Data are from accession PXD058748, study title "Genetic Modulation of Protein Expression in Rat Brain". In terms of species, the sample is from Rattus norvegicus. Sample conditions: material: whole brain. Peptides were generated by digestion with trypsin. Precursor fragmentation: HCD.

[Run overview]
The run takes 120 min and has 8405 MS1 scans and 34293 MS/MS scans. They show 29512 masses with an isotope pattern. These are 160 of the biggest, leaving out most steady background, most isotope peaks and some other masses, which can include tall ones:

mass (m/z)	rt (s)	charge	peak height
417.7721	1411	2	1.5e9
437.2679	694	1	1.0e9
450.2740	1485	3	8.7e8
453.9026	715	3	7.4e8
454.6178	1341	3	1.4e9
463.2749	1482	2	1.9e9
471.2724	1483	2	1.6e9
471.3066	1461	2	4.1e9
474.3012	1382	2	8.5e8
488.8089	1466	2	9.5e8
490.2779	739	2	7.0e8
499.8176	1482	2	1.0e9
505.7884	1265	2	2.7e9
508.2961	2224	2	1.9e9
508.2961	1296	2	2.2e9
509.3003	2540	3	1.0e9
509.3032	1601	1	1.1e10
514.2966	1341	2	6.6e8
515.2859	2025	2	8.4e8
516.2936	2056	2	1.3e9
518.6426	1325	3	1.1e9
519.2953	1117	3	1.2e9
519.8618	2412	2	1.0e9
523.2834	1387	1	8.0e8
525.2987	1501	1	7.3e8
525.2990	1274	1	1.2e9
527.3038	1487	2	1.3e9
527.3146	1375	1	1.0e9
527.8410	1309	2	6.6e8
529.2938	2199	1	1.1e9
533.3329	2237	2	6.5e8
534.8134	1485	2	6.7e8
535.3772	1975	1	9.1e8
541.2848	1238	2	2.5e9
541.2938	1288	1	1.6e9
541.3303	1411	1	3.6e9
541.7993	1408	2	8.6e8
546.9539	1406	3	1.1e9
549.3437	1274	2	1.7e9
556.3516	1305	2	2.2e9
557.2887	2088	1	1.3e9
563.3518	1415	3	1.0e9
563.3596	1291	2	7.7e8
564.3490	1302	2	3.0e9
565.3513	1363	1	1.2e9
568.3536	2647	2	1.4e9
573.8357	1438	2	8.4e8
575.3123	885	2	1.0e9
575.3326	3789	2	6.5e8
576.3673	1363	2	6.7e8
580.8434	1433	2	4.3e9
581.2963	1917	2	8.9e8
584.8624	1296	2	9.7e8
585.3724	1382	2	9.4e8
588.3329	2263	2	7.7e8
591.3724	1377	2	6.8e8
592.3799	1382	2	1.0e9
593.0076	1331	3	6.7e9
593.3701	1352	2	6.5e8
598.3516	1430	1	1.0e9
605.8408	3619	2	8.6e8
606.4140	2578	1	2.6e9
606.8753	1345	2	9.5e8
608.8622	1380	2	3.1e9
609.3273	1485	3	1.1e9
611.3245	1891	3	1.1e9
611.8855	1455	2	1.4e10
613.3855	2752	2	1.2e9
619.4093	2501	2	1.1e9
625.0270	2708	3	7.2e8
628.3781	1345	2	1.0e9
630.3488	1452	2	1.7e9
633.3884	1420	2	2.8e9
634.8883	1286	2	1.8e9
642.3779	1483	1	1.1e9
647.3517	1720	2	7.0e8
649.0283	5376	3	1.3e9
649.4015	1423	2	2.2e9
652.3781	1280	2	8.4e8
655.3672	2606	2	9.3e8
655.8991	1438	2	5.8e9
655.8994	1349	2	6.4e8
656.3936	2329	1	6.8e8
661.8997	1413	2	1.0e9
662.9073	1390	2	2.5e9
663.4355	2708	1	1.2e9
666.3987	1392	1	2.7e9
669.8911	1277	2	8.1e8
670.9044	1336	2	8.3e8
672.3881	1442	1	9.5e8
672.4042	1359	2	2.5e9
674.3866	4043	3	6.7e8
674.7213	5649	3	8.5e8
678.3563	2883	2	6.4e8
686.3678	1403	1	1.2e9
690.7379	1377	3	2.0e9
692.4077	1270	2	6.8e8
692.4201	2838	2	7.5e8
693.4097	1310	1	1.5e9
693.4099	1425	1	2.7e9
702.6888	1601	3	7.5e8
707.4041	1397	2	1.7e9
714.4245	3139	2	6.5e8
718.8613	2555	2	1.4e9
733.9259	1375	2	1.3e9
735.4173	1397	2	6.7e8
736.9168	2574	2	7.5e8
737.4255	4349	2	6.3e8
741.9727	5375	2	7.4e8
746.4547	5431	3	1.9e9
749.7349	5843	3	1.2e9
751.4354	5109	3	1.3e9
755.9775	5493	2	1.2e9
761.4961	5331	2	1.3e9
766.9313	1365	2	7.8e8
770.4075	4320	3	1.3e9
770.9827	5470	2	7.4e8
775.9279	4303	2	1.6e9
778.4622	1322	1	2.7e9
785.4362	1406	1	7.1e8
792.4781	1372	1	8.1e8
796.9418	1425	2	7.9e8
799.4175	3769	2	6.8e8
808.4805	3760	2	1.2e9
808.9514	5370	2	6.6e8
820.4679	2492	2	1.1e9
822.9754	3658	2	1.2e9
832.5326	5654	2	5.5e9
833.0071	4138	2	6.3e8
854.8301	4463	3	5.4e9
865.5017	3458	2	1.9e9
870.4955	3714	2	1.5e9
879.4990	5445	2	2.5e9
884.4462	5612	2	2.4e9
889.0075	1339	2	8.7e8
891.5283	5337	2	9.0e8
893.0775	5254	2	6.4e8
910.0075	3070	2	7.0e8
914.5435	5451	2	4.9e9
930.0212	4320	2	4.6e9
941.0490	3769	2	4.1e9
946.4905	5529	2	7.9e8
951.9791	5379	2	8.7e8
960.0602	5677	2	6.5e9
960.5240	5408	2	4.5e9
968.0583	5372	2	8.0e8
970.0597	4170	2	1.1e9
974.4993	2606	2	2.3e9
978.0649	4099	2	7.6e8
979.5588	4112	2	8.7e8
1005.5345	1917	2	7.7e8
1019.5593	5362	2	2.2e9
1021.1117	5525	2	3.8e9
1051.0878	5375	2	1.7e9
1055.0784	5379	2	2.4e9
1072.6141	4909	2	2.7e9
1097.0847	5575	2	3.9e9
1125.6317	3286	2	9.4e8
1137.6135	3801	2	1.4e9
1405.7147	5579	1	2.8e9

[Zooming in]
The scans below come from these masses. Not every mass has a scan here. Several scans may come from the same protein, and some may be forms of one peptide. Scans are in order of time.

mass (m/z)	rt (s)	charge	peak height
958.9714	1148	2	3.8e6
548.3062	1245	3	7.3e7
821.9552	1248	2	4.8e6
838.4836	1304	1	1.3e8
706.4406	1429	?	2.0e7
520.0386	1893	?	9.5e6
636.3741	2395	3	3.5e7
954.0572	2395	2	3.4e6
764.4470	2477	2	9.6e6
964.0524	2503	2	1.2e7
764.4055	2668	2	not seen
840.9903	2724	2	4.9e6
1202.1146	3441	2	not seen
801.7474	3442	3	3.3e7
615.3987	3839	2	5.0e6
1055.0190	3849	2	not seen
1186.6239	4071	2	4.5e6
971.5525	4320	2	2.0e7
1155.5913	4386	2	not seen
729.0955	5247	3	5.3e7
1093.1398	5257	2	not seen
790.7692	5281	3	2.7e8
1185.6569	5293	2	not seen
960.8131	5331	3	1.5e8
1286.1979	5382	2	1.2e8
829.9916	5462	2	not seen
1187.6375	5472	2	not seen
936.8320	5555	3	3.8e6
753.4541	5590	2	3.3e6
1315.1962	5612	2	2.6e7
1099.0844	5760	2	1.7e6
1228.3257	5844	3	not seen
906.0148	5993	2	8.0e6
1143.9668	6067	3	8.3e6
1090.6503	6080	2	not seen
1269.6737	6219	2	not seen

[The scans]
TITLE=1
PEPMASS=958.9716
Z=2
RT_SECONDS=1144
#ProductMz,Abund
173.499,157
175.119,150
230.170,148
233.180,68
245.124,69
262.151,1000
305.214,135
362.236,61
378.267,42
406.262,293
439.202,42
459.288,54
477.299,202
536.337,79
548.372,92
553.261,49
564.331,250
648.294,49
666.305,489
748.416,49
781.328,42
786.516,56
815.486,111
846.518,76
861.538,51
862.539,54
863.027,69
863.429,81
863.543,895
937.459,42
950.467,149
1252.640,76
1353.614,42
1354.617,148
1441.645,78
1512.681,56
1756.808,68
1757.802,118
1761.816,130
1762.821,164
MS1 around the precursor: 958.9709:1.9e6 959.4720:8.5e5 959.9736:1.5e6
ID: [+304.2071]-TASPSTSSIDSTTDSR
Probability correct: 99%
From: Arf-GAP with coiled-coil, ANK repeat and PH domain-containing protein (Acap3, A0A8I6A5L6)
Peak annotations:
y1 175.119
y2-NH3 245.124
y2 262.151
intact tag 305.214
a1 378.267
b1 406.262
y8-NH3²⁺ 439.202
b2-H2O 459.288
b2 477.299
a3 536.337
b3 564.331
y6-H2O 648.294
y6 666.305
b5 748.416
y7 781.328
parent-NH3²⁺ 950.467
y13 1353.614

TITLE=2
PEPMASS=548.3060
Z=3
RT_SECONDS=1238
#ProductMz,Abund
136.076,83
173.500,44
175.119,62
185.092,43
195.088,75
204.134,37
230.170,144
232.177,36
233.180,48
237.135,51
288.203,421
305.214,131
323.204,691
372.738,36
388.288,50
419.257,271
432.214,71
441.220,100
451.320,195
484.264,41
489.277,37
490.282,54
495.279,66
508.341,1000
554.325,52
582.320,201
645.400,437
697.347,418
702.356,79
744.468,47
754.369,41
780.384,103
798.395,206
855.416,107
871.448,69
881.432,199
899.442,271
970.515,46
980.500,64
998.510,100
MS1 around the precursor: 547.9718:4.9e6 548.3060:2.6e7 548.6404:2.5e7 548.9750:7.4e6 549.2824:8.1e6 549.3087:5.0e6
ID: [+304.2071]-NYDTTVHGK[+304.2071]
Probability correct: 99%
From: Unconventional myosin-Id (Myo1d, Q63357)
Peak annotations:
Y immonium 136.076
HG internal 195.088
VH internal 237.135
intact tag 305.214
y3²⁺ 323.204
y4²⁺ 372.738
b1 419.257
y1 451.320
y2 508.341
a2 554.325
b2 582.320
y3 645.400
b3 697.347
y4 744.468
b4-H2O 780.384
b4 798.395
a5 871.448
b5-H2O 881.432
b5 899.442
a6 970.515
b6-H2O 980.500
b6 998.510

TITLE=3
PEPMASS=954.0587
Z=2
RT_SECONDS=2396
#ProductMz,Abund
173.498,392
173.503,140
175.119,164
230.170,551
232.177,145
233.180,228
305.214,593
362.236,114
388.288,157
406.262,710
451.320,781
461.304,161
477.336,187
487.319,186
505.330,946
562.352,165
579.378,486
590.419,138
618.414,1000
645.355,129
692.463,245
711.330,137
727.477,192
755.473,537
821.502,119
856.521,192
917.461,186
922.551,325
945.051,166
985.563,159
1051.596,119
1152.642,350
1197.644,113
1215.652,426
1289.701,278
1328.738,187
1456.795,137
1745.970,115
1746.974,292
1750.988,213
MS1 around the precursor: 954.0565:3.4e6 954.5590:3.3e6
ID: [+304.2071]-TVLHTETEIQK[+304.2071]
Probability correct: 99%
From: SMCR8-C9orf72 complex subunit (Smcr8, D3ZJR6)
Peak annotations:
intact tag 305.214
b1 406.262
y1 451.320
a2 477.336
b2-H2O 487.319
b2 505.330
y2-NH3 562.352
y2 579.378
a3 590.419
b3 618.414
y8²⁺ 645.355
y3 692.463
a4 727.477
b4 755.473
y4 821.502
b5 856.521
y5 922.551
parent-H2O²⁺ 945.051
b6 985.563
y6 1051.596
y7 1152.642
b8-H2O 1197.644
b8 1215.652
y8 1289.701
b9 1328.738
b10 1456.795

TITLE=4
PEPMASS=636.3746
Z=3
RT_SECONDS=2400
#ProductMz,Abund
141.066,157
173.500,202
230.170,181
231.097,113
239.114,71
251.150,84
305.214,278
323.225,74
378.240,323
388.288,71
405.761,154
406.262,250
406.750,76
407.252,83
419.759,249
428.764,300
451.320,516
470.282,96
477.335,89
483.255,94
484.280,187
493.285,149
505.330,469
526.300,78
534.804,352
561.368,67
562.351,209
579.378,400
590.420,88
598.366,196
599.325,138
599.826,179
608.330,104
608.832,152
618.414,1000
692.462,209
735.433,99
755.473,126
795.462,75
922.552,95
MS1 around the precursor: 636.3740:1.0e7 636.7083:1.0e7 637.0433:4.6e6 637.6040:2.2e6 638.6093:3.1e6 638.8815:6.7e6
The same neutral mass as scan 3, at another charge and at about the same time. Recurring here: scan 3's b1, b2, b3, b4, y1, y2, y3 and y5.
ID: [+304.2071]-TVLHTETEIQK[+304.2071]
Probability correct: 99%
From: SMCR8-C9orf72 complex subunit (Smcr8, D3ZJR6)
Peak annotations:
TE internal 231.097
HT internal 239.114
LH internal 251.150
intact tag 305.214
b4²⁺ 378.240
b1 406.262
b5-H2O²⁺ 419.759
b5²⁺ 428.764
y1 451.320
a2 477.335
b6-H2O²⁺ 484.280
b6²⁺ 493.285
b2 505.330
y6²⁺ 526.300
b7-H2O²⁺ 534.804
y2-H2O 561.368
y2-NH3 562.351
y2 579.378
a3 590.420
b8-H2O²⁺ 599.325
b8-H2O²⁺+i 599.826
b8²⁺ 608.330
b8²⁺+i 608.832
b3 618.414
y3 692.462
b4 755.473
y5 922.552

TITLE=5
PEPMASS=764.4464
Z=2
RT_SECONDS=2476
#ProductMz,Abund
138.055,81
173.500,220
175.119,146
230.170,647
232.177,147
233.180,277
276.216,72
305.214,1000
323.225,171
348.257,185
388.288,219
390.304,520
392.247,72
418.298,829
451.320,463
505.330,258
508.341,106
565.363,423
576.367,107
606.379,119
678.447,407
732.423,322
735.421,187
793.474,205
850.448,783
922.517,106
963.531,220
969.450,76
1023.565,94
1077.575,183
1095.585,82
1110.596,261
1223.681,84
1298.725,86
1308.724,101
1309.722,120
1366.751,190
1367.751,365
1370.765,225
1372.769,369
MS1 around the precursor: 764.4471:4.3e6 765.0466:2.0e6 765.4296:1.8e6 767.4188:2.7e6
ID: [+304.2071]-ISTEDINK[+304.2071]
Probability correct: 99%
From: ubiquitinyl hydrolase 1 (Usp11, A0A8L2QN44)
Peak annotations:
intact tag 305.214
a1 390.304
b1 418.298
y1 451.320
b2 505.330
y2 565.363
b3 606.379
y3 678.447
b4 735.421
y4 793.474
b5 850.448
y5 922.517
b6 963.531
y6 1023.565
b7 1077.575
y7 1110.596

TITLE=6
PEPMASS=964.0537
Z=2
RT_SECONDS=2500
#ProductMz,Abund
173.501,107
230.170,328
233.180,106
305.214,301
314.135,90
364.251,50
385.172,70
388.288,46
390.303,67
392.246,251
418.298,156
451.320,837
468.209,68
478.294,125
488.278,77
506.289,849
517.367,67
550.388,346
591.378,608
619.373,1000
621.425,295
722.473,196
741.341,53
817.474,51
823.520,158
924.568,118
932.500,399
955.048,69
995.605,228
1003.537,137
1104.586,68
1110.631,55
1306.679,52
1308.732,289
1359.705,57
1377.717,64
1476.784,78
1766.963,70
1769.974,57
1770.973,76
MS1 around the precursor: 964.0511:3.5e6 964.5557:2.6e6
ID: [+304.2071]-SNLPTDATTTAVK[+304.2071]
Probability correct: 99%
From: Phosphatidylinositol 3,4,5-trisphosphate-dependent Rac exchanger 1 protein (Prex1, A0A8I6GLR6)
Peak annotations:
intact tag 305.214
PTD internal 314.135
a1 364.251
PTDA internal 385.172
b1 392.246
y1 451.320
a2 478.294
b2-H2O 488.278
b2 506.289
y2 550.388
a3 591.378
b3 619.373
y3 621.425
y4 722.473
b5 817.474
y5 823.520
y6 924.568
b6 932.500
parent-H2O²⁺ 955.048
y7 995.605
b7 1003.537
b8 1104.586
y8 1110.631
b10 1306.679
y10 1308.732
b11-H2O 1359.705
b11 1377.717
b12 1476.784

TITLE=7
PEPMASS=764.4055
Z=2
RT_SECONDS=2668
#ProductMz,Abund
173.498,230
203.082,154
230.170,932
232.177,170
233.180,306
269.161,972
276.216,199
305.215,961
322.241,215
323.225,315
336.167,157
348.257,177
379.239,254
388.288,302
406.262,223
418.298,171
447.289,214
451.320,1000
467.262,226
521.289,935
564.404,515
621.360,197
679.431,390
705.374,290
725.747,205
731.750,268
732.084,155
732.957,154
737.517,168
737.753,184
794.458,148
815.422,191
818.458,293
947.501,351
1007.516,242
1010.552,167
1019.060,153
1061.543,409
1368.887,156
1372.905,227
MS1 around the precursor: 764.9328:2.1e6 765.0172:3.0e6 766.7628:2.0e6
ID: [+304.2071]-TDPSLENPTHL
Probability correct: 99%
From: Frizzled-9 (Fzd9, Q8K4C8)
Peak annotations:
y2 269.161
intact tag 305.215
PTH internal 336.167
b1 406.262
y4 467.262
b2 521.289
b4 705.374
b5 818.458
b6 947.501
y9 1007.516
b7 1061.543

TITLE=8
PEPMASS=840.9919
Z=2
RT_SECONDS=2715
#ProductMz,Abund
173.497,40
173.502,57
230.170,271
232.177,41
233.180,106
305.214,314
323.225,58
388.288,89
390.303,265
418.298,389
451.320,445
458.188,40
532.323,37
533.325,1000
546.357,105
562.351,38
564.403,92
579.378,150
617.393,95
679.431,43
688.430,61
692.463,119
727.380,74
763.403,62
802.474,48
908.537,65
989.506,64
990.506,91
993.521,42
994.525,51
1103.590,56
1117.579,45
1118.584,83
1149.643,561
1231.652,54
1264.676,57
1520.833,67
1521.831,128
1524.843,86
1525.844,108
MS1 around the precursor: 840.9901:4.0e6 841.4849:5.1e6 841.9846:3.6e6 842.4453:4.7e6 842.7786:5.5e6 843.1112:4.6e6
ID: [+304.2071]-LQAANAEDIK[+304.2071]
Probability correct: 99%
From: Nucleobindin-1 (Nucb1, Q63083)
Peak annotations:
intact tag 305.214
a1 390.303
b1 418.298
y1 451.320
b2 546.357
y2 564.403
b3 617.393
y3 679.431
b4 688.430
b5 802.474
b8 1117.579
Probably co-isolated: [+304.2071]-LDPGSSELQK[+304.2071], 2+, precursor 841.49. Ions: b2 533.325, y2 579.378, y3 692.463, y5 908.537, b7 990.506, b8 1103.590, y8 1149.643, b9 1231.652, y9 1264.676

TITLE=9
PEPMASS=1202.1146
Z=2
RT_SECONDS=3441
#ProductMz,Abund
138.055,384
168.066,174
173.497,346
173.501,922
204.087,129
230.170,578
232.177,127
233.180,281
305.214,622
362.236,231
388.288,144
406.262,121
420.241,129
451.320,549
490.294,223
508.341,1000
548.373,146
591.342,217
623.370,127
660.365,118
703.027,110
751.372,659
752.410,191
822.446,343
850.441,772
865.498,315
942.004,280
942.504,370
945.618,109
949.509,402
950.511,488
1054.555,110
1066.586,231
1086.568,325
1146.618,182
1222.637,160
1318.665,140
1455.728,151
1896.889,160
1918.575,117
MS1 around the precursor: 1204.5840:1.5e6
ID: [+304.2071]-GQTC[+57.0215]VVHYTGMLEDGK[+304.2071]
Probability correct: 99%
From: Peptidyl-prolyl cis-trans isomerase FKBP1A (Fkbp1a, Q62658)
Peak annotations:
intact tag 305.214
b1 362.236
y1 451.320
b2 490.294
y2 508.341
b3 591.342
y3 623.370
b4 751.372
y4 752.410
a5 822.446
b5 850.441
y5 865.498
b6 949.509
b7 1086.568

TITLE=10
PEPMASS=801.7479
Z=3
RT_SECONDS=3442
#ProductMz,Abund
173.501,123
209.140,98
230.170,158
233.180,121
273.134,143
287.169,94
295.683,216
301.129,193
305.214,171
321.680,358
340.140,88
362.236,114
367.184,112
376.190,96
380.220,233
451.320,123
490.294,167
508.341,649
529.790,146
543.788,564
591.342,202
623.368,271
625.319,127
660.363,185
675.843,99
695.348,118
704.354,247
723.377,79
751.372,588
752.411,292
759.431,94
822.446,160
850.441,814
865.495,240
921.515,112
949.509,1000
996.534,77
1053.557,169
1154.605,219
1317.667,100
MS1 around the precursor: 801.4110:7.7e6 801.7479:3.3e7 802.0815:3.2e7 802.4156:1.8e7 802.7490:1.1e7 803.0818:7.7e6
The same neutral mass as scan 9, at another charge and at about the same time. The peaks in common include that scan's b4, b5, b6, y1, y2, y3, y4 and y5.
ID: [+304.2071]-GQTC[+57.0215]VVHYTGMLEDGK[+304.2071]
Probability correct: 99%
From: Peptidyl-prolyl cis-trans isomerase FKBP1A (Fkbp1a, Q62658)
Peak annotations:
HY-CO internal 273.134
HY internal 301.129
intact tag 305.214
b1 362.236
y1 451.320
b2 490.294
y2 508.341
b7²⁺ 543.788
b3 591.342
y3 623.368
b8²⁺ 625.319
b9²⁺ 675.843
b10-H2O²⁺ 695.348
b10²⁺ 704.354
a4 723.377
b4 751.372
y4 752.411
a5 822.446
b5 850.441
y5 865.495
a6 921.515
b6 949.509
y6 996.534
y7 1053.557
y8 1154.605
y9 1317.667

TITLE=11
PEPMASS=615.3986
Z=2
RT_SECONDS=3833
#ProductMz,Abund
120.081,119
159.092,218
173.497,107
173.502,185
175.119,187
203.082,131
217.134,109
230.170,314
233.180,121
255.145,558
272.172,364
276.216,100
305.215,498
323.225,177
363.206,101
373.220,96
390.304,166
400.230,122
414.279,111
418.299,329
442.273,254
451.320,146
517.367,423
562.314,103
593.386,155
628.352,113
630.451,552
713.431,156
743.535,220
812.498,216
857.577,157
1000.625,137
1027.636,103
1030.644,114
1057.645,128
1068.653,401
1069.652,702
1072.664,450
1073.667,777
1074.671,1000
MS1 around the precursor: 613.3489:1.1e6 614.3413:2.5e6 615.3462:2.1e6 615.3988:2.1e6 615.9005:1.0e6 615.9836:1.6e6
ID: [+304.2071]-LVLINTPR
Probability correct: 99%
From: Putative hydroxypyruvate isomerase (Hyi, F1LZJ4)
Peak annotations:
y1 175.119
y2-NH3 255.145
y2 272.172
intact tag 305.215
y3 373.220
a1 390.304
b1 418.299
b2 517.367
b3 630.451
y6 713.431
b4 743.535
y7 812.498
b5 857.577

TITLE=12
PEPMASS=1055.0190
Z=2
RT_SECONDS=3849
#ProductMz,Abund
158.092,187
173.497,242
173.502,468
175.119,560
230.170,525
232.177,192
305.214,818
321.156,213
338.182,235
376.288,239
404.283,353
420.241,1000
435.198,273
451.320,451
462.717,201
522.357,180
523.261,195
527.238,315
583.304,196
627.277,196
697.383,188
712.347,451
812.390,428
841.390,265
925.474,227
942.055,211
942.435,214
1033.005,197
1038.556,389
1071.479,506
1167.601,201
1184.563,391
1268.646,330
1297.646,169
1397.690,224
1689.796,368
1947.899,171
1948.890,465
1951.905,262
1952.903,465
ID: [+304.2071]-DYEETELISTTANYR
Probability correct: 99%
From: Protein Red (Ik, Q66HG8)
Peak annotations:
y1-NH3 158.092
y1 175.119
intact tag 305.214
y2-NH3 321.156
y2 338.182
b1 420.241
y3-NH3 435.198
y4 523.261
b2 583.304
b3 712.347
y7 812.390
b4 841.390
y8 925.474
b5 942.435
y9 1038.556
b6 1071.479
y10 1167.601
b7 1184.563
y11 1268.646
b8 1297.646
y12 1397.690
y14 1689.796

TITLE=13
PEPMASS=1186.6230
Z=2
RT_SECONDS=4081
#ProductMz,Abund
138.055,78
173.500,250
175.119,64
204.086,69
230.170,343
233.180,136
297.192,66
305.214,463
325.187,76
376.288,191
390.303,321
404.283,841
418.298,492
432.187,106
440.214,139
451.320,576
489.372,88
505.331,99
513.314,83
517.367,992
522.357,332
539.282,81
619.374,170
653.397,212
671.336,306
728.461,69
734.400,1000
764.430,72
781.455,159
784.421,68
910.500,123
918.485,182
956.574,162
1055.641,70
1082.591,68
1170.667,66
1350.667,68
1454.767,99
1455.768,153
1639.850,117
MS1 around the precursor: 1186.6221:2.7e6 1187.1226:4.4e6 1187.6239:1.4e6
ID: [+304.2071]-ISNDPSPGYNIEQMAK[+304.2071]
Probability correct: 99%
From: tRNA N6-adenosine threonylcarbamoyltransferase (Osgep, Q9WVS2)
Peak annotations:
intact tag 305.214
a1 390.303
b1 418.298
PGYN internal 432.187
y1 451.320
b2 505.331
y2 522.357
b3 619.374
y3 653.397
b4 734.400
y4-NH3 764.430
y4 781.455
y5 910.500
b6 918.485
y10 1454.767
y10+i 1455.768

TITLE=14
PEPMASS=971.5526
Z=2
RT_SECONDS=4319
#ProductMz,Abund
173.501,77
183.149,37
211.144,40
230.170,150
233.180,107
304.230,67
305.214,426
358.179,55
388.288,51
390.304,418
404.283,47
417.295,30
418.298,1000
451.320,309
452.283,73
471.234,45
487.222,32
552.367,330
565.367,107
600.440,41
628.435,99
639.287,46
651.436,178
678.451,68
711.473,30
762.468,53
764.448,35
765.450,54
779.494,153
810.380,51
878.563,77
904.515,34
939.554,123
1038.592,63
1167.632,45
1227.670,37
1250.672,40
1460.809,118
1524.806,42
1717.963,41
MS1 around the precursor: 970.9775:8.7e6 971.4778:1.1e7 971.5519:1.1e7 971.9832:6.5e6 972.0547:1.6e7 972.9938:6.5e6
ID: [+304.2071]-LPLM[+15.9949]EC[+57.0215]VQVTK[+304.2071]
Probability correct: 99%
From: ATP-dependent 6-phosphofructokinase, liver type (Pfkl, P30835) (or a close relative)
Peak annotations:
PL-CO internal 183.149
PL internal 211.144
intact tag 305.214
PLM[+15.9949] internal 358.179
a1 390.304
b1 418.298
y1 451.320
PLM[+15.9949]E internal 487.222
y2 552.367
a3 600.440
b3 628.435
y3 651.436
b4-CH4SO 711.473
y4-NH3 762.468
y4 779.494
y5 878.563
b5 904.515
parent-CH4SO²⁺ 939.554
y6 1038.592
y7 1167.632
b8-CH4SO 1227.670
y8-CH4SO 1250.672
y10-CH4SO 1460.809
y10 1524.806

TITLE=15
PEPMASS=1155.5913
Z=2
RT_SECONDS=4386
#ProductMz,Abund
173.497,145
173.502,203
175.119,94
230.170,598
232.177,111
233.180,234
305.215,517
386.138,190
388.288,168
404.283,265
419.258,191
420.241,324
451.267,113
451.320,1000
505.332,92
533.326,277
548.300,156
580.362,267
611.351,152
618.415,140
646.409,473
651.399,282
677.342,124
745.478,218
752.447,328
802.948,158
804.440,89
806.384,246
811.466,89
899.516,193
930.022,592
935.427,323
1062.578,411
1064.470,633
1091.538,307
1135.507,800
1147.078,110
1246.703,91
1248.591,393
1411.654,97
ID: [+304.2071]-NEEEEEAIYFTAEK[+304.2071]
Probability correct: 90%
From: Stromal interaction molecule 2 (Stim2, A0A8I6A6S4)
Peak annotations:
intact tag 305.215
b1 419.258
y1 451.320
b2 548.300
y2 580.362
y3 651.399
b3 677.342
y4 752.447
b4 806.384
y5 899.516
b5 935.427
y6 1062.578
b6 1064.470
b7 1135.507
parent-NH3²⁺ 1147.078
y8 1246.703
b8 1248.591
b9 1411.654

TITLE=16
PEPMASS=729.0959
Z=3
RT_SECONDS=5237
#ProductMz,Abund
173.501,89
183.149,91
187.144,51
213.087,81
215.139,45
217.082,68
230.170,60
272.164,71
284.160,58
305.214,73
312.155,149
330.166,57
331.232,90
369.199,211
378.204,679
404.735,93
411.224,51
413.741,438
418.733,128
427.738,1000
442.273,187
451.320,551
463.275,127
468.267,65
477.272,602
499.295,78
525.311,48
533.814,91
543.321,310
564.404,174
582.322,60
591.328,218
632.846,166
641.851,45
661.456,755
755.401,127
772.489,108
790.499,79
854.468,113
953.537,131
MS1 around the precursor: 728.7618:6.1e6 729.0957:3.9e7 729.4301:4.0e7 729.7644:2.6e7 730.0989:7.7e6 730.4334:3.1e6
ID: [+304.2071]-HTPDVVLDTLEPLK[+304.2071]
Probability correct: 99%
From: SLIT-ROBO Rho GTPase-activating protein 2 (Srgap2, D4A208)
Peak annotations:
TL-CO internal 187.144
PD internal 213.087
TL internal 215.139
DT internal 217.082
b2²⁺ 272.164
intact tag 305.214
PDV internal 312.155
LDT internal 330.166
y3²⁺ 331.232
b4-H2O²⁺ 369.199
b4²⁺ 378.204
PDVV internal 411.224
b5-H2O²⁺ 418.733
b5²⁺ 427.738
b1 442.273
y1 451.320
b6-H2O²⁺ 468.267
b6²⁺ 477.272
b2-H2O 525.311
b7²⁺ 533.814
b2 543.321
y2 564.404
b8-H2O²⁺ 582.322
b8²⁺ 591.328
b9-H2O²⁺ 632.846
b9²⁺ 641.851
y3 661.456
b4 755.401
y4-H2O 772.489
y4 790.499
b5 854.468
b6 953.537

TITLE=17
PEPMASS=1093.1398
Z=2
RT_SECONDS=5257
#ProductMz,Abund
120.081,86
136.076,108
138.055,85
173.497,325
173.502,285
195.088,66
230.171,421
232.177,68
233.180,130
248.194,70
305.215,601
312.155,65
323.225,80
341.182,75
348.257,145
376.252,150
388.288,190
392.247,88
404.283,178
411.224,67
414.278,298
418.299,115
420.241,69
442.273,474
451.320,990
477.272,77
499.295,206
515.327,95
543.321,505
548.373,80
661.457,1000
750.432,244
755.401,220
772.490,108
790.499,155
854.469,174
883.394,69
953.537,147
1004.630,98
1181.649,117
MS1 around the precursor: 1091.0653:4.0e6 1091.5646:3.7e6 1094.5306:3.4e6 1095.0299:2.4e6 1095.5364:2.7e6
Same neutral mass as scan 16, at another charge and at about the same time. The peaks in common include scan 16's b1, b2, b4, b5, b6, y1, y3 and y4.
ID: [+304.2071]-HTPDVVLDTLEPLK[+304.2071]
Probability correct: 99%
From: SLIT-ROBO Rho GTPase-activating protein 2 (Srgap2, D4A208)
Peak annotations:
intact tag 305.215
PDV internal 312.155
PDVV internal 411.224
a1 414.278
b1 442.273
y1 451.320
a2 515.327
b2 543.321
y3 661.457
b4 755.401
y4-H2O 772.490
y4 790.499
b5 854.469
b6 953.537
y6 1004.630
b8 1181.649

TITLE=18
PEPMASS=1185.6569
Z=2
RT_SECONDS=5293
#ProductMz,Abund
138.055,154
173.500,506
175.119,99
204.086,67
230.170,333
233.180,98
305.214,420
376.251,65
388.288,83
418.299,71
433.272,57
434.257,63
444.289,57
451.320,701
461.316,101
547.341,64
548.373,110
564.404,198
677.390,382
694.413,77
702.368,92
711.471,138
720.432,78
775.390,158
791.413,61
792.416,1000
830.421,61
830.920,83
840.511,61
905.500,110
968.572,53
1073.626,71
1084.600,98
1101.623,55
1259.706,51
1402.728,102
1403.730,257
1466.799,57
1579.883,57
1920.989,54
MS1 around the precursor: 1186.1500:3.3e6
ID: [+304.2071]-RTDDIPVWDQEFLK[+304.2071]
Probability correct: 90%
From: S-phase kinase-associated protein 1 (Skp1, Q6PEC4)
Peak annotations:
intact tag 305.214
y1 451.320
b1 461.316
y2 564.404
b3 677.390
y3 711.471
b4-NH3 775.390
b4 792.416
b11²⁺ 830.421
b11²⁺+i 830.920
y4 840.511
b5 905.500
y5 968.572
a7 1073.626
b7-NH3 1084.600
b7 1101.623
b9 1402.728

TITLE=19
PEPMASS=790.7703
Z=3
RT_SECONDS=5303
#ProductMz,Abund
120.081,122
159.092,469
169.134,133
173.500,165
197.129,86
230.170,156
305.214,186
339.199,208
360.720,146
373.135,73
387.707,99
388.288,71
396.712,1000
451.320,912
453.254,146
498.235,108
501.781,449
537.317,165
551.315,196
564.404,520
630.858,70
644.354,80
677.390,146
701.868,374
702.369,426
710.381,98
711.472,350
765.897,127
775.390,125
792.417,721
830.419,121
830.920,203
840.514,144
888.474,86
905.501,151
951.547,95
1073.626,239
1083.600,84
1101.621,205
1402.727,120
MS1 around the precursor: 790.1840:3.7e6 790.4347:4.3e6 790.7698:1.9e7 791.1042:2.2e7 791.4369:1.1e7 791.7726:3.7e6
The same neutral mass as scan 18, in a different charge state and at about the same time. The peaks in common include that scan's b5, b7, b9, b11²⁺, y1, y2, y3 and y4.
ID: [+304.2071]-RTDDIPVWDQEFLK[+304.2071]
Probability correct: 99%
From: S-phase kinase-associated protein 1 (Skp1, Q6PEC4)
Peak annotations:
F immonium 120.081
W immonium 159.092
PV-CO internal 169.134
PV internal 197.129
intact tag 305.214
b3²⁺ 339.199
DQE internal 373.135
b4-H2O²⁺ 387.707
b4²⁺ 396.712
y1 451.320
b5²⁺ 453.254
PVWD internal 498.235
b6²⁺ 501.781
b7²⁺ 551.315
y2 564.404
b8²⁺ 644.354
b3 677.390
b9²⁺ 701.868
b9²⁺+i 702.369
y3 711.472
b10²⁺ 765.897
b4-NH3 775.390
b4 792.417
b11²⁺ 830.419
b11²⁺+i 830.920
y4 840.514
b5-NH3 888.474
b5 905.501
y5-NH3 951.547
a7 1073.626
y6 1083.600
b7 1101.621
b9 1402.727

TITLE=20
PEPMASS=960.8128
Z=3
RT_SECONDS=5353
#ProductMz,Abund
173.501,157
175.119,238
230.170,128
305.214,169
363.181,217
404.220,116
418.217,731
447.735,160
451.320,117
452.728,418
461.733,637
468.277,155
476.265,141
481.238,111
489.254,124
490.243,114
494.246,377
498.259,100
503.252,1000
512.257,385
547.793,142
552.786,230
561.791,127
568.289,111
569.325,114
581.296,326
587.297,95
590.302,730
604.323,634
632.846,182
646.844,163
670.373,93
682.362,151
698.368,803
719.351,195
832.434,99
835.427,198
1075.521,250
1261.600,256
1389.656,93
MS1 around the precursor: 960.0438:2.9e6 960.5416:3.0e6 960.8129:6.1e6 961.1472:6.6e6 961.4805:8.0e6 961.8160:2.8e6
ID: [+304.2071]-YTEHSTVGLAQQWDQLDQLGMR
Probability correct: 99%
From: Spectrin alpha chain, non-erythrocytic 1 (Sptan1, P16086)
Peak annotations:
y1 175.119
intact tag 305.214
y3 363.181
b4²⁺ 418.217
b5-H2O²⁺ 452.728
b5²⁺ 461.733
b1 468.277
y4 476.265
b6-H2O²⁺ 503.252
b6²⁺ 512.257
b7-H2O²⁺ 552.786
b7²⁺ 561.791
b2 569.325
b8-H2O²⁺ 581.296
y5-NH3 587.297
b8²⁺ 590.302
y5 604.323
b9²⁺ 646.844
a3 670.373
b10²⁺ 682.362
b3 698.368
y6 719.351
y7 832.434
b4 835.427
y9 1075.521
y10 1261.600
y11 1389.656

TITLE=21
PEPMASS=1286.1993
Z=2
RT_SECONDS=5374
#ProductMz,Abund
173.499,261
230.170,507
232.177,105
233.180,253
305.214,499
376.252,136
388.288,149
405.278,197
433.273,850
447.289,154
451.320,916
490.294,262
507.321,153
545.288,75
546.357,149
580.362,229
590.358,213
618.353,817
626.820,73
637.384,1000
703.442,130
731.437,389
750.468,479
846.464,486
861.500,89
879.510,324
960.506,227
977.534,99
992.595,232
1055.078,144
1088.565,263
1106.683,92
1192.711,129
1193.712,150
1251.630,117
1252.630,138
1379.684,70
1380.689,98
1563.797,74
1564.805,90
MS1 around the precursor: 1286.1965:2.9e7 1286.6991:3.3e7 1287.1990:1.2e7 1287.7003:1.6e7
ID: [+304.2071]-QGQIDNQYQSLLELGEK[+304.2071]
Probability correct: 99%
From: a variant or close relative of Spectrin alpha chain, non-erythrocytic 1 (Sptan1, P16086)
Peak annotations:
intact tag 305.214
a1 405.278
b1 433.273
y1 451.320
b2 490.294
y2 580.362
a3 590.358
b3 618.353
y3 637.384
a4 703.442
b4 731.437
y4 750.468
b5 846.464
y5-H2O 861.500
y5 879.510
b6 960.506
y14²⁺ 977.534
y6 992.595
b7 1088.565
y8 1192.711
y8+i 1193.712
b8 1251.630
b8+i 1252.630
b9 1379.684
b9+i 1380.689

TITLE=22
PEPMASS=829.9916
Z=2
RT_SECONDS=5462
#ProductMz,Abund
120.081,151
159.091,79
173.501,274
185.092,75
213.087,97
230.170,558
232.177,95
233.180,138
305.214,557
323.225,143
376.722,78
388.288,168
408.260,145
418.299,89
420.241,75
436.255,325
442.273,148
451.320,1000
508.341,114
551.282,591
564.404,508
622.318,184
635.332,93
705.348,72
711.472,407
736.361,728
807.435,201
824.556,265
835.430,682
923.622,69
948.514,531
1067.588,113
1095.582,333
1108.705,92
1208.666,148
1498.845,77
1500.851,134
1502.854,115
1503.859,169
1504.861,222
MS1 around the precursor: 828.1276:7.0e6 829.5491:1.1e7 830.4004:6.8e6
ID: [+304.2071]-MDANVLFLK[+304.2071]
Probability correct: 99%
From: Sulfotransferase 4A1 (Sult4a1, P63047)
Peak annotations:
F immonium 120.081
intact tag 305.214
a1 408.260
b1 436.255
y1 451.320
b2 551.282
y2 564.404
b3 622.318
y3 711.472
b4 736.361
a5 807.435
y4 824.556
b5 835.430
y5 923.622
b6 948.514
a7 1067.588
b7 1095.582
y7 1108.705
b8 1208.666

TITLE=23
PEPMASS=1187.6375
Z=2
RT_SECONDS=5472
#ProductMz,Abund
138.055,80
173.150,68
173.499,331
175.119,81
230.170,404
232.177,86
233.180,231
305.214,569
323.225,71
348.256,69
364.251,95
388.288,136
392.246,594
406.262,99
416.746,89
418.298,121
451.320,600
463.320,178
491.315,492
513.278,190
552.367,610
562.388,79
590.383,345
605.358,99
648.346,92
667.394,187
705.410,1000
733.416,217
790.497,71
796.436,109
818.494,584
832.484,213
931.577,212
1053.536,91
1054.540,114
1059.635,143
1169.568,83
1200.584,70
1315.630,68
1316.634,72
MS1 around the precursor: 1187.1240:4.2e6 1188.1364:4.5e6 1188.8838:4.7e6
ID: [+304.2071]-SVVDLIQFDQEEDTK[+304.2071]
Probability correct: 99%
From: Ufm1-specific protease 2 (Ufsp2, Q5XIB4)
Peak annotations:
intact tag 305.214
a1 364.251
b1 392.246
y1 451.320
a2 463.320
b2 491.315
y2 552.367
a3 562.388
b3 590.383
y3 667.394
b4 705.410
a5 790.497
y4 796.436
b5 818.494
b6 931.577
y6 1053.536
y6+i 1054.540
b7 1059.635
y8 1315.630
y8+i 1316.634

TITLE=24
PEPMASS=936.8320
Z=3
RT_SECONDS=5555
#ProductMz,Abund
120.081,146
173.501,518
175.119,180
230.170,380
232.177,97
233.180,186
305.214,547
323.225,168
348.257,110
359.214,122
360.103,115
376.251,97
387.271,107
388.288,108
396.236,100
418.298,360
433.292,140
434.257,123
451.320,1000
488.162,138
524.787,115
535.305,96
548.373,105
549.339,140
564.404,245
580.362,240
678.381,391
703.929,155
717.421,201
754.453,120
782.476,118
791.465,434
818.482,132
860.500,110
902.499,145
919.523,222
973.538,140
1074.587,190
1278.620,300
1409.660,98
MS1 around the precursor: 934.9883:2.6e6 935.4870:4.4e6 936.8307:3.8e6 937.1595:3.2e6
ID: [+304.2071]-LMEIQEDDMVLLTAGQHEK[+304.2071]
Probability correct: 99%
From: Aspartate--tRNA ligase, mitochondrial (Dars2, Q3KRD0)
Peak annotations:
intact tag 305.214
y3²⁺ 359.214
EDD internal 360.103
b1 418.298
y1 451.320
QEDD internal 488.162
b2 549.339
y2 580.362
b3 678.381
y3 717.421
b4 791.465
y5 902.499
b5 919.523
y6 973.538
y7 1074.587
b8 1278.620
b9 1409.660

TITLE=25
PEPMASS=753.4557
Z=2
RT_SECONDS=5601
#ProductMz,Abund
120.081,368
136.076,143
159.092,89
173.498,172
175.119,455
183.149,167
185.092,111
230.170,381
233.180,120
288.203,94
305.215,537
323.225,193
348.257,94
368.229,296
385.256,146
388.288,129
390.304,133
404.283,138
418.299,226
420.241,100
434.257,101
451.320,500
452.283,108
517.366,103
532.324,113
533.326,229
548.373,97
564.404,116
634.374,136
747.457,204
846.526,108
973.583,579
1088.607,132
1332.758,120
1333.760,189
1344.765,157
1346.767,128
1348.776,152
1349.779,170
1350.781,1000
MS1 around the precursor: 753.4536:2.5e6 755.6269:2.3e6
ID: [+304.2071]-LDTLVQFPIR
Probability correct: 99%
From: ubiquitinyl hydrolase 1 (Usp11, A0A8L2QN44)
Peak annotations:
F immonium 120.081
y1 175.119
y2 288.203
intact tag 305.215
y3-NH3 368.229
y3 385.256
a1 390.304
b1 418.299
y4 532.324
b2 533.326
b3 634.374
b4 747.457
b5 846.526
y8 973.583
y9 1088.607

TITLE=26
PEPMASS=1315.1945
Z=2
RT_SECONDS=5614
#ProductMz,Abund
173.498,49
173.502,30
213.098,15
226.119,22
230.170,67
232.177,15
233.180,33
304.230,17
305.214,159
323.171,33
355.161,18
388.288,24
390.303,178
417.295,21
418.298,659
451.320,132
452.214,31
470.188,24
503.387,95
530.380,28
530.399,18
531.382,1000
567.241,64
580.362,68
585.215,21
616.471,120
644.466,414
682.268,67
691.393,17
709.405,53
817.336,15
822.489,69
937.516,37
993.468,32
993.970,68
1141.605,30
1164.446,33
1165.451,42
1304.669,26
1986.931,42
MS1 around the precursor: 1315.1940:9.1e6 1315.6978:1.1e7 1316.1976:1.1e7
ID: [+304.2071]-LLIPPQEDDYGFDLEEK[+304.2071]
Probability correct: 99%
From: Phosphatidylinositol 3,4,5-trisphosphate-dependent Rac exchanger 1 protein (Prex1, A0A8I6GLR6)
Peak annotations:
PQ internal 226.119
intact tag 305.214
PPQ internal 323.171
PQE internal 355.161
a1 390.303
b1 418.298
y1 451.320
PPQE internal 452.214
PQED internal 470.188
a2 503.387
b2 531.382
PPQED internal 567.241
y2 580.362
PQEDD internal 585.215
a3 616.471
b3 644.466
PPQEDD internal 682.268
y3-H2O 691.393
y3 709.405
y4 822.489
y5 937.516
y14²⁺ 993.468
y14²⁺+i 993.970
y7 1141.605
y8 1304.669

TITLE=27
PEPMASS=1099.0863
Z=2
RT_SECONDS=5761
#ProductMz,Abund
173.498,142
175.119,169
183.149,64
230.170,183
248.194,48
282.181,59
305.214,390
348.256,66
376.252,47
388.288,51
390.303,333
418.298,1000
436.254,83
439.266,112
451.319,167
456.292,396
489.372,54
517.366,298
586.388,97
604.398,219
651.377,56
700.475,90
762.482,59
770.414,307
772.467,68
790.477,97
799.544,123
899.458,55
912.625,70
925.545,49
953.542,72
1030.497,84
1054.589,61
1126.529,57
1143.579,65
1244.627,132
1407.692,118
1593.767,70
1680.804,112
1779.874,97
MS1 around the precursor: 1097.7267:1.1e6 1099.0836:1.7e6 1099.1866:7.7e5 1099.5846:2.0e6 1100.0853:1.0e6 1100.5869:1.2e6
ID: [+304.2071]-LVSWYTLMEGQEPIAR
Probability correct: 99%
From: Ubiquitin carboxyl-terminal hydrolase 15 (Usp15, Q9R085)
Peak annotations:
y1 175.119
PIA internal 282.181
intact tag 305.214
a1 390.303
b1 418.298
y4-NH3 439.266
y4 456.292
a2 489.372
b2 517.366
b3-H2O 586.388
b3 604.398
a4 762.482
y7 770.414
b4-H2O 772.467
b4 790.477
y8 899.458
a5 925.545
b5 953.542
y9 1030.497
b6 1054.589
y10 1143.579
y11 1244.627
y12 1407.692
y13 1593.767
y14 1680.804
y15 1779.874

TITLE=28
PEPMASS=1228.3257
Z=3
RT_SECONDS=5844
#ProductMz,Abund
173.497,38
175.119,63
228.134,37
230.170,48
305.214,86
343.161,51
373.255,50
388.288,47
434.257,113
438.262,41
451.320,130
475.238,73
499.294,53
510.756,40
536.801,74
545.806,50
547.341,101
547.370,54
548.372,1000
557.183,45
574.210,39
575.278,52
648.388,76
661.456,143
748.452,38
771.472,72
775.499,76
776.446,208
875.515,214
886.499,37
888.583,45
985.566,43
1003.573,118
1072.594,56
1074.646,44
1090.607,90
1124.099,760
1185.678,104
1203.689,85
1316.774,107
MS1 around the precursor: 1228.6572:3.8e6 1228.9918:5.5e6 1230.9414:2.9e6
ID: [+304.2071]-EITQVQSLIQDTNDINDITYADLNLPK[+304.2071]
Probability correct: 99%
From: Tyrosine-protein phosphatase non-receptor type substrate 1 (Sirpa, Q499T3)
Peak annotations:
QV internal 228.134
intact tag 305.214
NDI internal 343.161
b1 434.257
y1 451.320
b2 547.341
y2 548.372
b3 648.388
y3 661.456
a4 748.452
y4 775.499
b4 776.446
b5 875.515
y5 888.583
b6-H2O 985.566
b6 1003.573
b7-H2O 1072.594
y7 1074.646
b7 1090.607
b8-H2O 1185.678
b8 1203.689
b9 1316.774

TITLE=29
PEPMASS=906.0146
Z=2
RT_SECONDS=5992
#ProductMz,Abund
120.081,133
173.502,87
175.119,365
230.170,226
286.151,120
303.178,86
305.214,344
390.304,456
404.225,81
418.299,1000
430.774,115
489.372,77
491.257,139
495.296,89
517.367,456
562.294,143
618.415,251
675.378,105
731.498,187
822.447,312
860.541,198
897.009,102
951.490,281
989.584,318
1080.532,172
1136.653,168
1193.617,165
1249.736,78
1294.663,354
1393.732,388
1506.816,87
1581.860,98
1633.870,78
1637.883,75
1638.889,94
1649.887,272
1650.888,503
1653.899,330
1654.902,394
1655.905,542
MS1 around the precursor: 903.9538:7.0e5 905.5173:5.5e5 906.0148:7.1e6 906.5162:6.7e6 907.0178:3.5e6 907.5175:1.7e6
ID: [+304.2071]-LVTLEEFLASTQR
Probability correct: 99%
From: Nucleobindin-1 (Nucb1, Q63083)
Peak annotations:
F immonium 120.081
y1 175.119
y2-NH3 286.151
y2 303.178
intact tag 305.214
a1 390.304
y3 404.225
b1 418.299
a2 489.372
y4 491.257
b2 517.367
y5 562.294
b3 618.415
y6 675.378
b4 731.498
y7 822.447
b5 860.541
parent-H2O²⁺ 897.009
y8 951.490
b6 989.584
y9 1080.532
b7 1136.653
y10 1193.617
b8 1249.736
y11 1294.663
y12 1393.732

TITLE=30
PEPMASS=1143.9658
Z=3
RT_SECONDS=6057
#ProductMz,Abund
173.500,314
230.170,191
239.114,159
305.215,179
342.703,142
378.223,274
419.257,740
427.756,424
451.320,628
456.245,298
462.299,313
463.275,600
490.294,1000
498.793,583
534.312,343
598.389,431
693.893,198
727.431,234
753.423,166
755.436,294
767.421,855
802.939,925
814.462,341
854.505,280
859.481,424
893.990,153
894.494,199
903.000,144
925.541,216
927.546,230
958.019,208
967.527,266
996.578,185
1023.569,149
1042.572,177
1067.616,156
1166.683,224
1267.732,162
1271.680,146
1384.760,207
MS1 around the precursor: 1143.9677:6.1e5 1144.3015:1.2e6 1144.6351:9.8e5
ID: [+304.2071]-NAPPAVAAAVTHEAISQLLQTDLSEFK[+304.2071]
Probability correct: 99%
From: Protein phosphatase 1F (Ppm1f, Q9WVR7)
Peak annotations:
TH internal 239.114
intact tag 305.215
b1 419.257
y1 451.320
a2 462.299
b2 490.294
y2 598.389
b12-H2O²⁺ 693.893
y3 727.431
b5 755.436
b13²⁺ 767.421
b14²⁺ 802.939
y4 814.462
b6 854.505
b15²⁺ 859.481
b16-H2O²⁺ 893.990
b16-H2O²⁺+i 894.494
b16²⁺ 903.000
b7 925.541
y5 927.546
b17-H2O²⁺ 958.019
b8 996.578
b18²⁺ 1023.569
y6 1042.572
b9 1067.616
b10 1166.683
b11 1267.732
y8 1271.680
y9 1384.760

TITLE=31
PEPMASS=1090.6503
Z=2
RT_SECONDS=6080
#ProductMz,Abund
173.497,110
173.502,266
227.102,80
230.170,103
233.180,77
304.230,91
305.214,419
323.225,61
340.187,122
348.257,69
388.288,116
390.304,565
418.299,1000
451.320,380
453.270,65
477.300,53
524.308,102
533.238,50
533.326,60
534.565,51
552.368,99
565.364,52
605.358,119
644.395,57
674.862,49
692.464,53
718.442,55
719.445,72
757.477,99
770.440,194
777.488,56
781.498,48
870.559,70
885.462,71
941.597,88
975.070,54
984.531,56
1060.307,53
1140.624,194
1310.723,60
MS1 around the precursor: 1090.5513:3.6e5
ID: [+304.2071]-IPELLAVGVVDSMTK[+304.2071]
Probability correct: 99%
From: Leukocyte elastase inhibitor A (Serpinb1a, Q4G075)
Peak annotations:
PE internal 227.102
intact tag 305.214
PEL internal 340.187
a1 390.304
b1 418.299
y1 451.320
PELL internal 453.270
PELLA internal 524.308
y2 552.368
b3 644.395
b4 757.477
y4 770.440
b5 870.559
y5 885.462
b6 941.597
y6 984.531
y8 1140.624
y10 1310.723

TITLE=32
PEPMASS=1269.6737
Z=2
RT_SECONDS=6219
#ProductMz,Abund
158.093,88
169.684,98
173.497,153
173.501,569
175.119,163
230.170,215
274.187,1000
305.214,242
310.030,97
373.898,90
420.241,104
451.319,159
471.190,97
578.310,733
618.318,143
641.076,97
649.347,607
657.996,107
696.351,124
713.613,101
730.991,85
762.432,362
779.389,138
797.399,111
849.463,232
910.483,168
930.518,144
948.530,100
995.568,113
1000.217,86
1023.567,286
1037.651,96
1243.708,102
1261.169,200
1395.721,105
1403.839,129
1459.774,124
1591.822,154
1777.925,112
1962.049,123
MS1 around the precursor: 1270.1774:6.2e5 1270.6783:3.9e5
ID: [+304.2071]-TGDAISVMSEVAQTLLTQDVR
Probability correct: 99%
From: 1-acyl-sn-glycerol-3-phosphate acyltransferase (Agpat1, F7EQT9)
Peak annotations:
y1-NH3 158.093
y1 175.119
y2 274.187
intact tag 305.214
b3 578.310
y5 618.318
b4 649.347
b5 762.432
b6 849.463
b7-H2O 930.518
b7 948.530
y11 1243.708
parent-NH3²⁺ 1261.169
y13 1459.774

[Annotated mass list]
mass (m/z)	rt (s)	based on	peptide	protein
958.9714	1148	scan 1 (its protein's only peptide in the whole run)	[+304.2071]-TASPSTSSIDSTTDSR	Acap3 (rests on one peptide)
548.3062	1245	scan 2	[+304.2071]-NYDTTVHGK[+304.2071]	Myo1d
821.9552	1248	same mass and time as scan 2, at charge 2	[+304.2071]-NYDTTVHGK[+304.2071]	Myo1d
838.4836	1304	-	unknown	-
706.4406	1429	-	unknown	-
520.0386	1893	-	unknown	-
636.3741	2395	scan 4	[+304.2071]-TVLHTETEIQK[+304.2071]	Smcr8
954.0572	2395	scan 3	[+304.2071]-TVLHTETEIQK[+304.2071]	Smcr8
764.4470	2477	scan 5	[+304.2071]-ISTEDINK[+304.2071]	Usp11
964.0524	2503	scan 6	[+304.2071]-SNLPTDATTTAVK[+304.2071]	Prex1
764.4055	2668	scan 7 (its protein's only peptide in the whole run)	[+304.2071]-TDPSLENPTHL	Fzd9 (rests on one peptide)
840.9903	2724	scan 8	[+304.2071]-LQAANAEDIK[+304.2071]	Nucb1
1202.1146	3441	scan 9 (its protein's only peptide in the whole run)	[+304.2071]-GQTC[+57.0215]VVHYTGMLEDGK[+304.2071]	Fkbp1a (rests on one peptide)
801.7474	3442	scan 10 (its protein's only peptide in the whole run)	[+304.2071]-GQTC[+57.0215]VVHYTGMLEDGK[+304.2071]	Fkbp1a (rests on one peptide)
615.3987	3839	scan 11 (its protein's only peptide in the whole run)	[+304.2071]-LVLINTPR	Hyi (rests on one peptide)
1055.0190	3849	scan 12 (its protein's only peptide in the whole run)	[+304.2071]-DYEETELISTTANYR	Ik (rests on one peptide)
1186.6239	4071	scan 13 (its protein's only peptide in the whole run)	[+304.2071]-ISNDPSPGYNIEQMAK[+304.2071]	Osgep (rests on one peptide)
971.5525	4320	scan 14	[+304.2071]-LPLM[+15.9949]EC[+57.0215]VQVTK[+304.2071]	Pfkl (or a close relative)
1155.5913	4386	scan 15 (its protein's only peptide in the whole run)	[+304.2071]-NEEEEEAIYFTAEK[+304.2071]	Stim2 (rests on one peptide)
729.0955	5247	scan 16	[+304.2071]-HTPDVVLDTLEPLK[+304.2071]	Srgap2
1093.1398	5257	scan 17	[+304.2071]-HTPDVVLDTLEPLK[+304.2071]	Srgap2
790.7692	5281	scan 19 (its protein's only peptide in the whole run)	[+304.2071]-RTDDIPVWDQEFLK[+304.2071]	Skp1 (rests on one peptide)
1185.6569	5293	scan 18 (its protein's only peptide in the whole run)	[+304.2071]-RTDDIPVWDQEFLK[+304.2071]	Skp1 (rests on one peptide)
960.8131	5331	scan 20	[+304.2071]-YTEHSTVGLAQQWDQLDQLGMR	Sptan1
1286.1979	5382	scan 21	[+304.2071]-QGQIDNQYQSLLELGEK[+304.2071]	a variant or close relative of Sptan1
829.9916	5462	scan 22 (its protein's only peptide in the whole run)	[+304.2071]-MDANVLFLK[+304.2071]	Sult4a1 (rests on one peptide)
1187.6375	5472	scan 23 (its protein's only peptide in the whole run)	[+304.2071]-SVVDLIQFDQEEDTK[+304.2071]	Ufsp2 (rests on one peptide)
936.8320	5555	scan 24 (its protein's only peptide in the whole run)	[+304.2071]-LMEIQEDDMVLLTAGQHEK[+304.2071]	Dars2 (rests on one peptide)
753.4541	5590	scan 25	[+304.2071]-LDTLVQFPIR	Usp11
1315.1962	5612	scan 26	[+304.2071]-LLIPPQEDDYGFDLEEK[+304.2071]	Prex1
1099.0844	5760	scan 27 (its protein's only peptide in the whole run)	[+304.2071]-LVSWYTLMEGQEPIAR	Usp15 (rests on one peptide)
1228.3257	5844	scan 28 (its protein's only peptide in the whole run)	[+304.2071]-EITQVQSLIQDTNDINDITYADLNLPK[+304.2071]	Sirpa (rests on one peptide)
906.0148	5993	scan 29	[+304.2071]-LVTLEEFLASTQR	Nucb1
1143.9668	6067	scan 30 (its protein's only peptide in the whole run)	[+304.2071]-NAPPAVAAAVTHEAISQLLQTDLSEFK[+304.2071]	Ppm1f (rests on one peptide)
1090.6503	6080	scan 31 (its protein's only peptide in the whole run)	[+304.2071]-IPELLAVGVVDSMTK[+304.2071]	Serpinb1a (rests on one peptide)
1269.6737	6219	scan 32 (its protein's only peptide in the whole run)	[+304.2071]-TGDAISVMSEVAQTLLTQDVR	Agpat1 (rests on one peptide)

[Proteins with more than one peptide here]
- Scans 5 and 25: 2 peptides of ubiquitinyl hydrolase 1 (Usp11, A0A8L2QN44). These scans cover residues 109-116 and 1295-1304 of its 1416 residues.
- Scans 6 and 26: 2 peptides of Phosphatidylinositol 3,4,5-trisphosphate-dependent Rac exchanger 1 protein (Prex1, A0A8I6GLR6). These scans cover residues 621-637 and 1503-1515 of its 1646 residues.
- Scans 8 and 29: 2 peptides of Nucleobindin-1 (Nucb1, Q63083). These scans cover residues 71-80 and 310-322 of its 459 residues.
- Scans 20 and 21: 2 peptides of Spectrin alpha chain, non-erythrocytic 1 (Sptan1, P16086) or of its close relatives.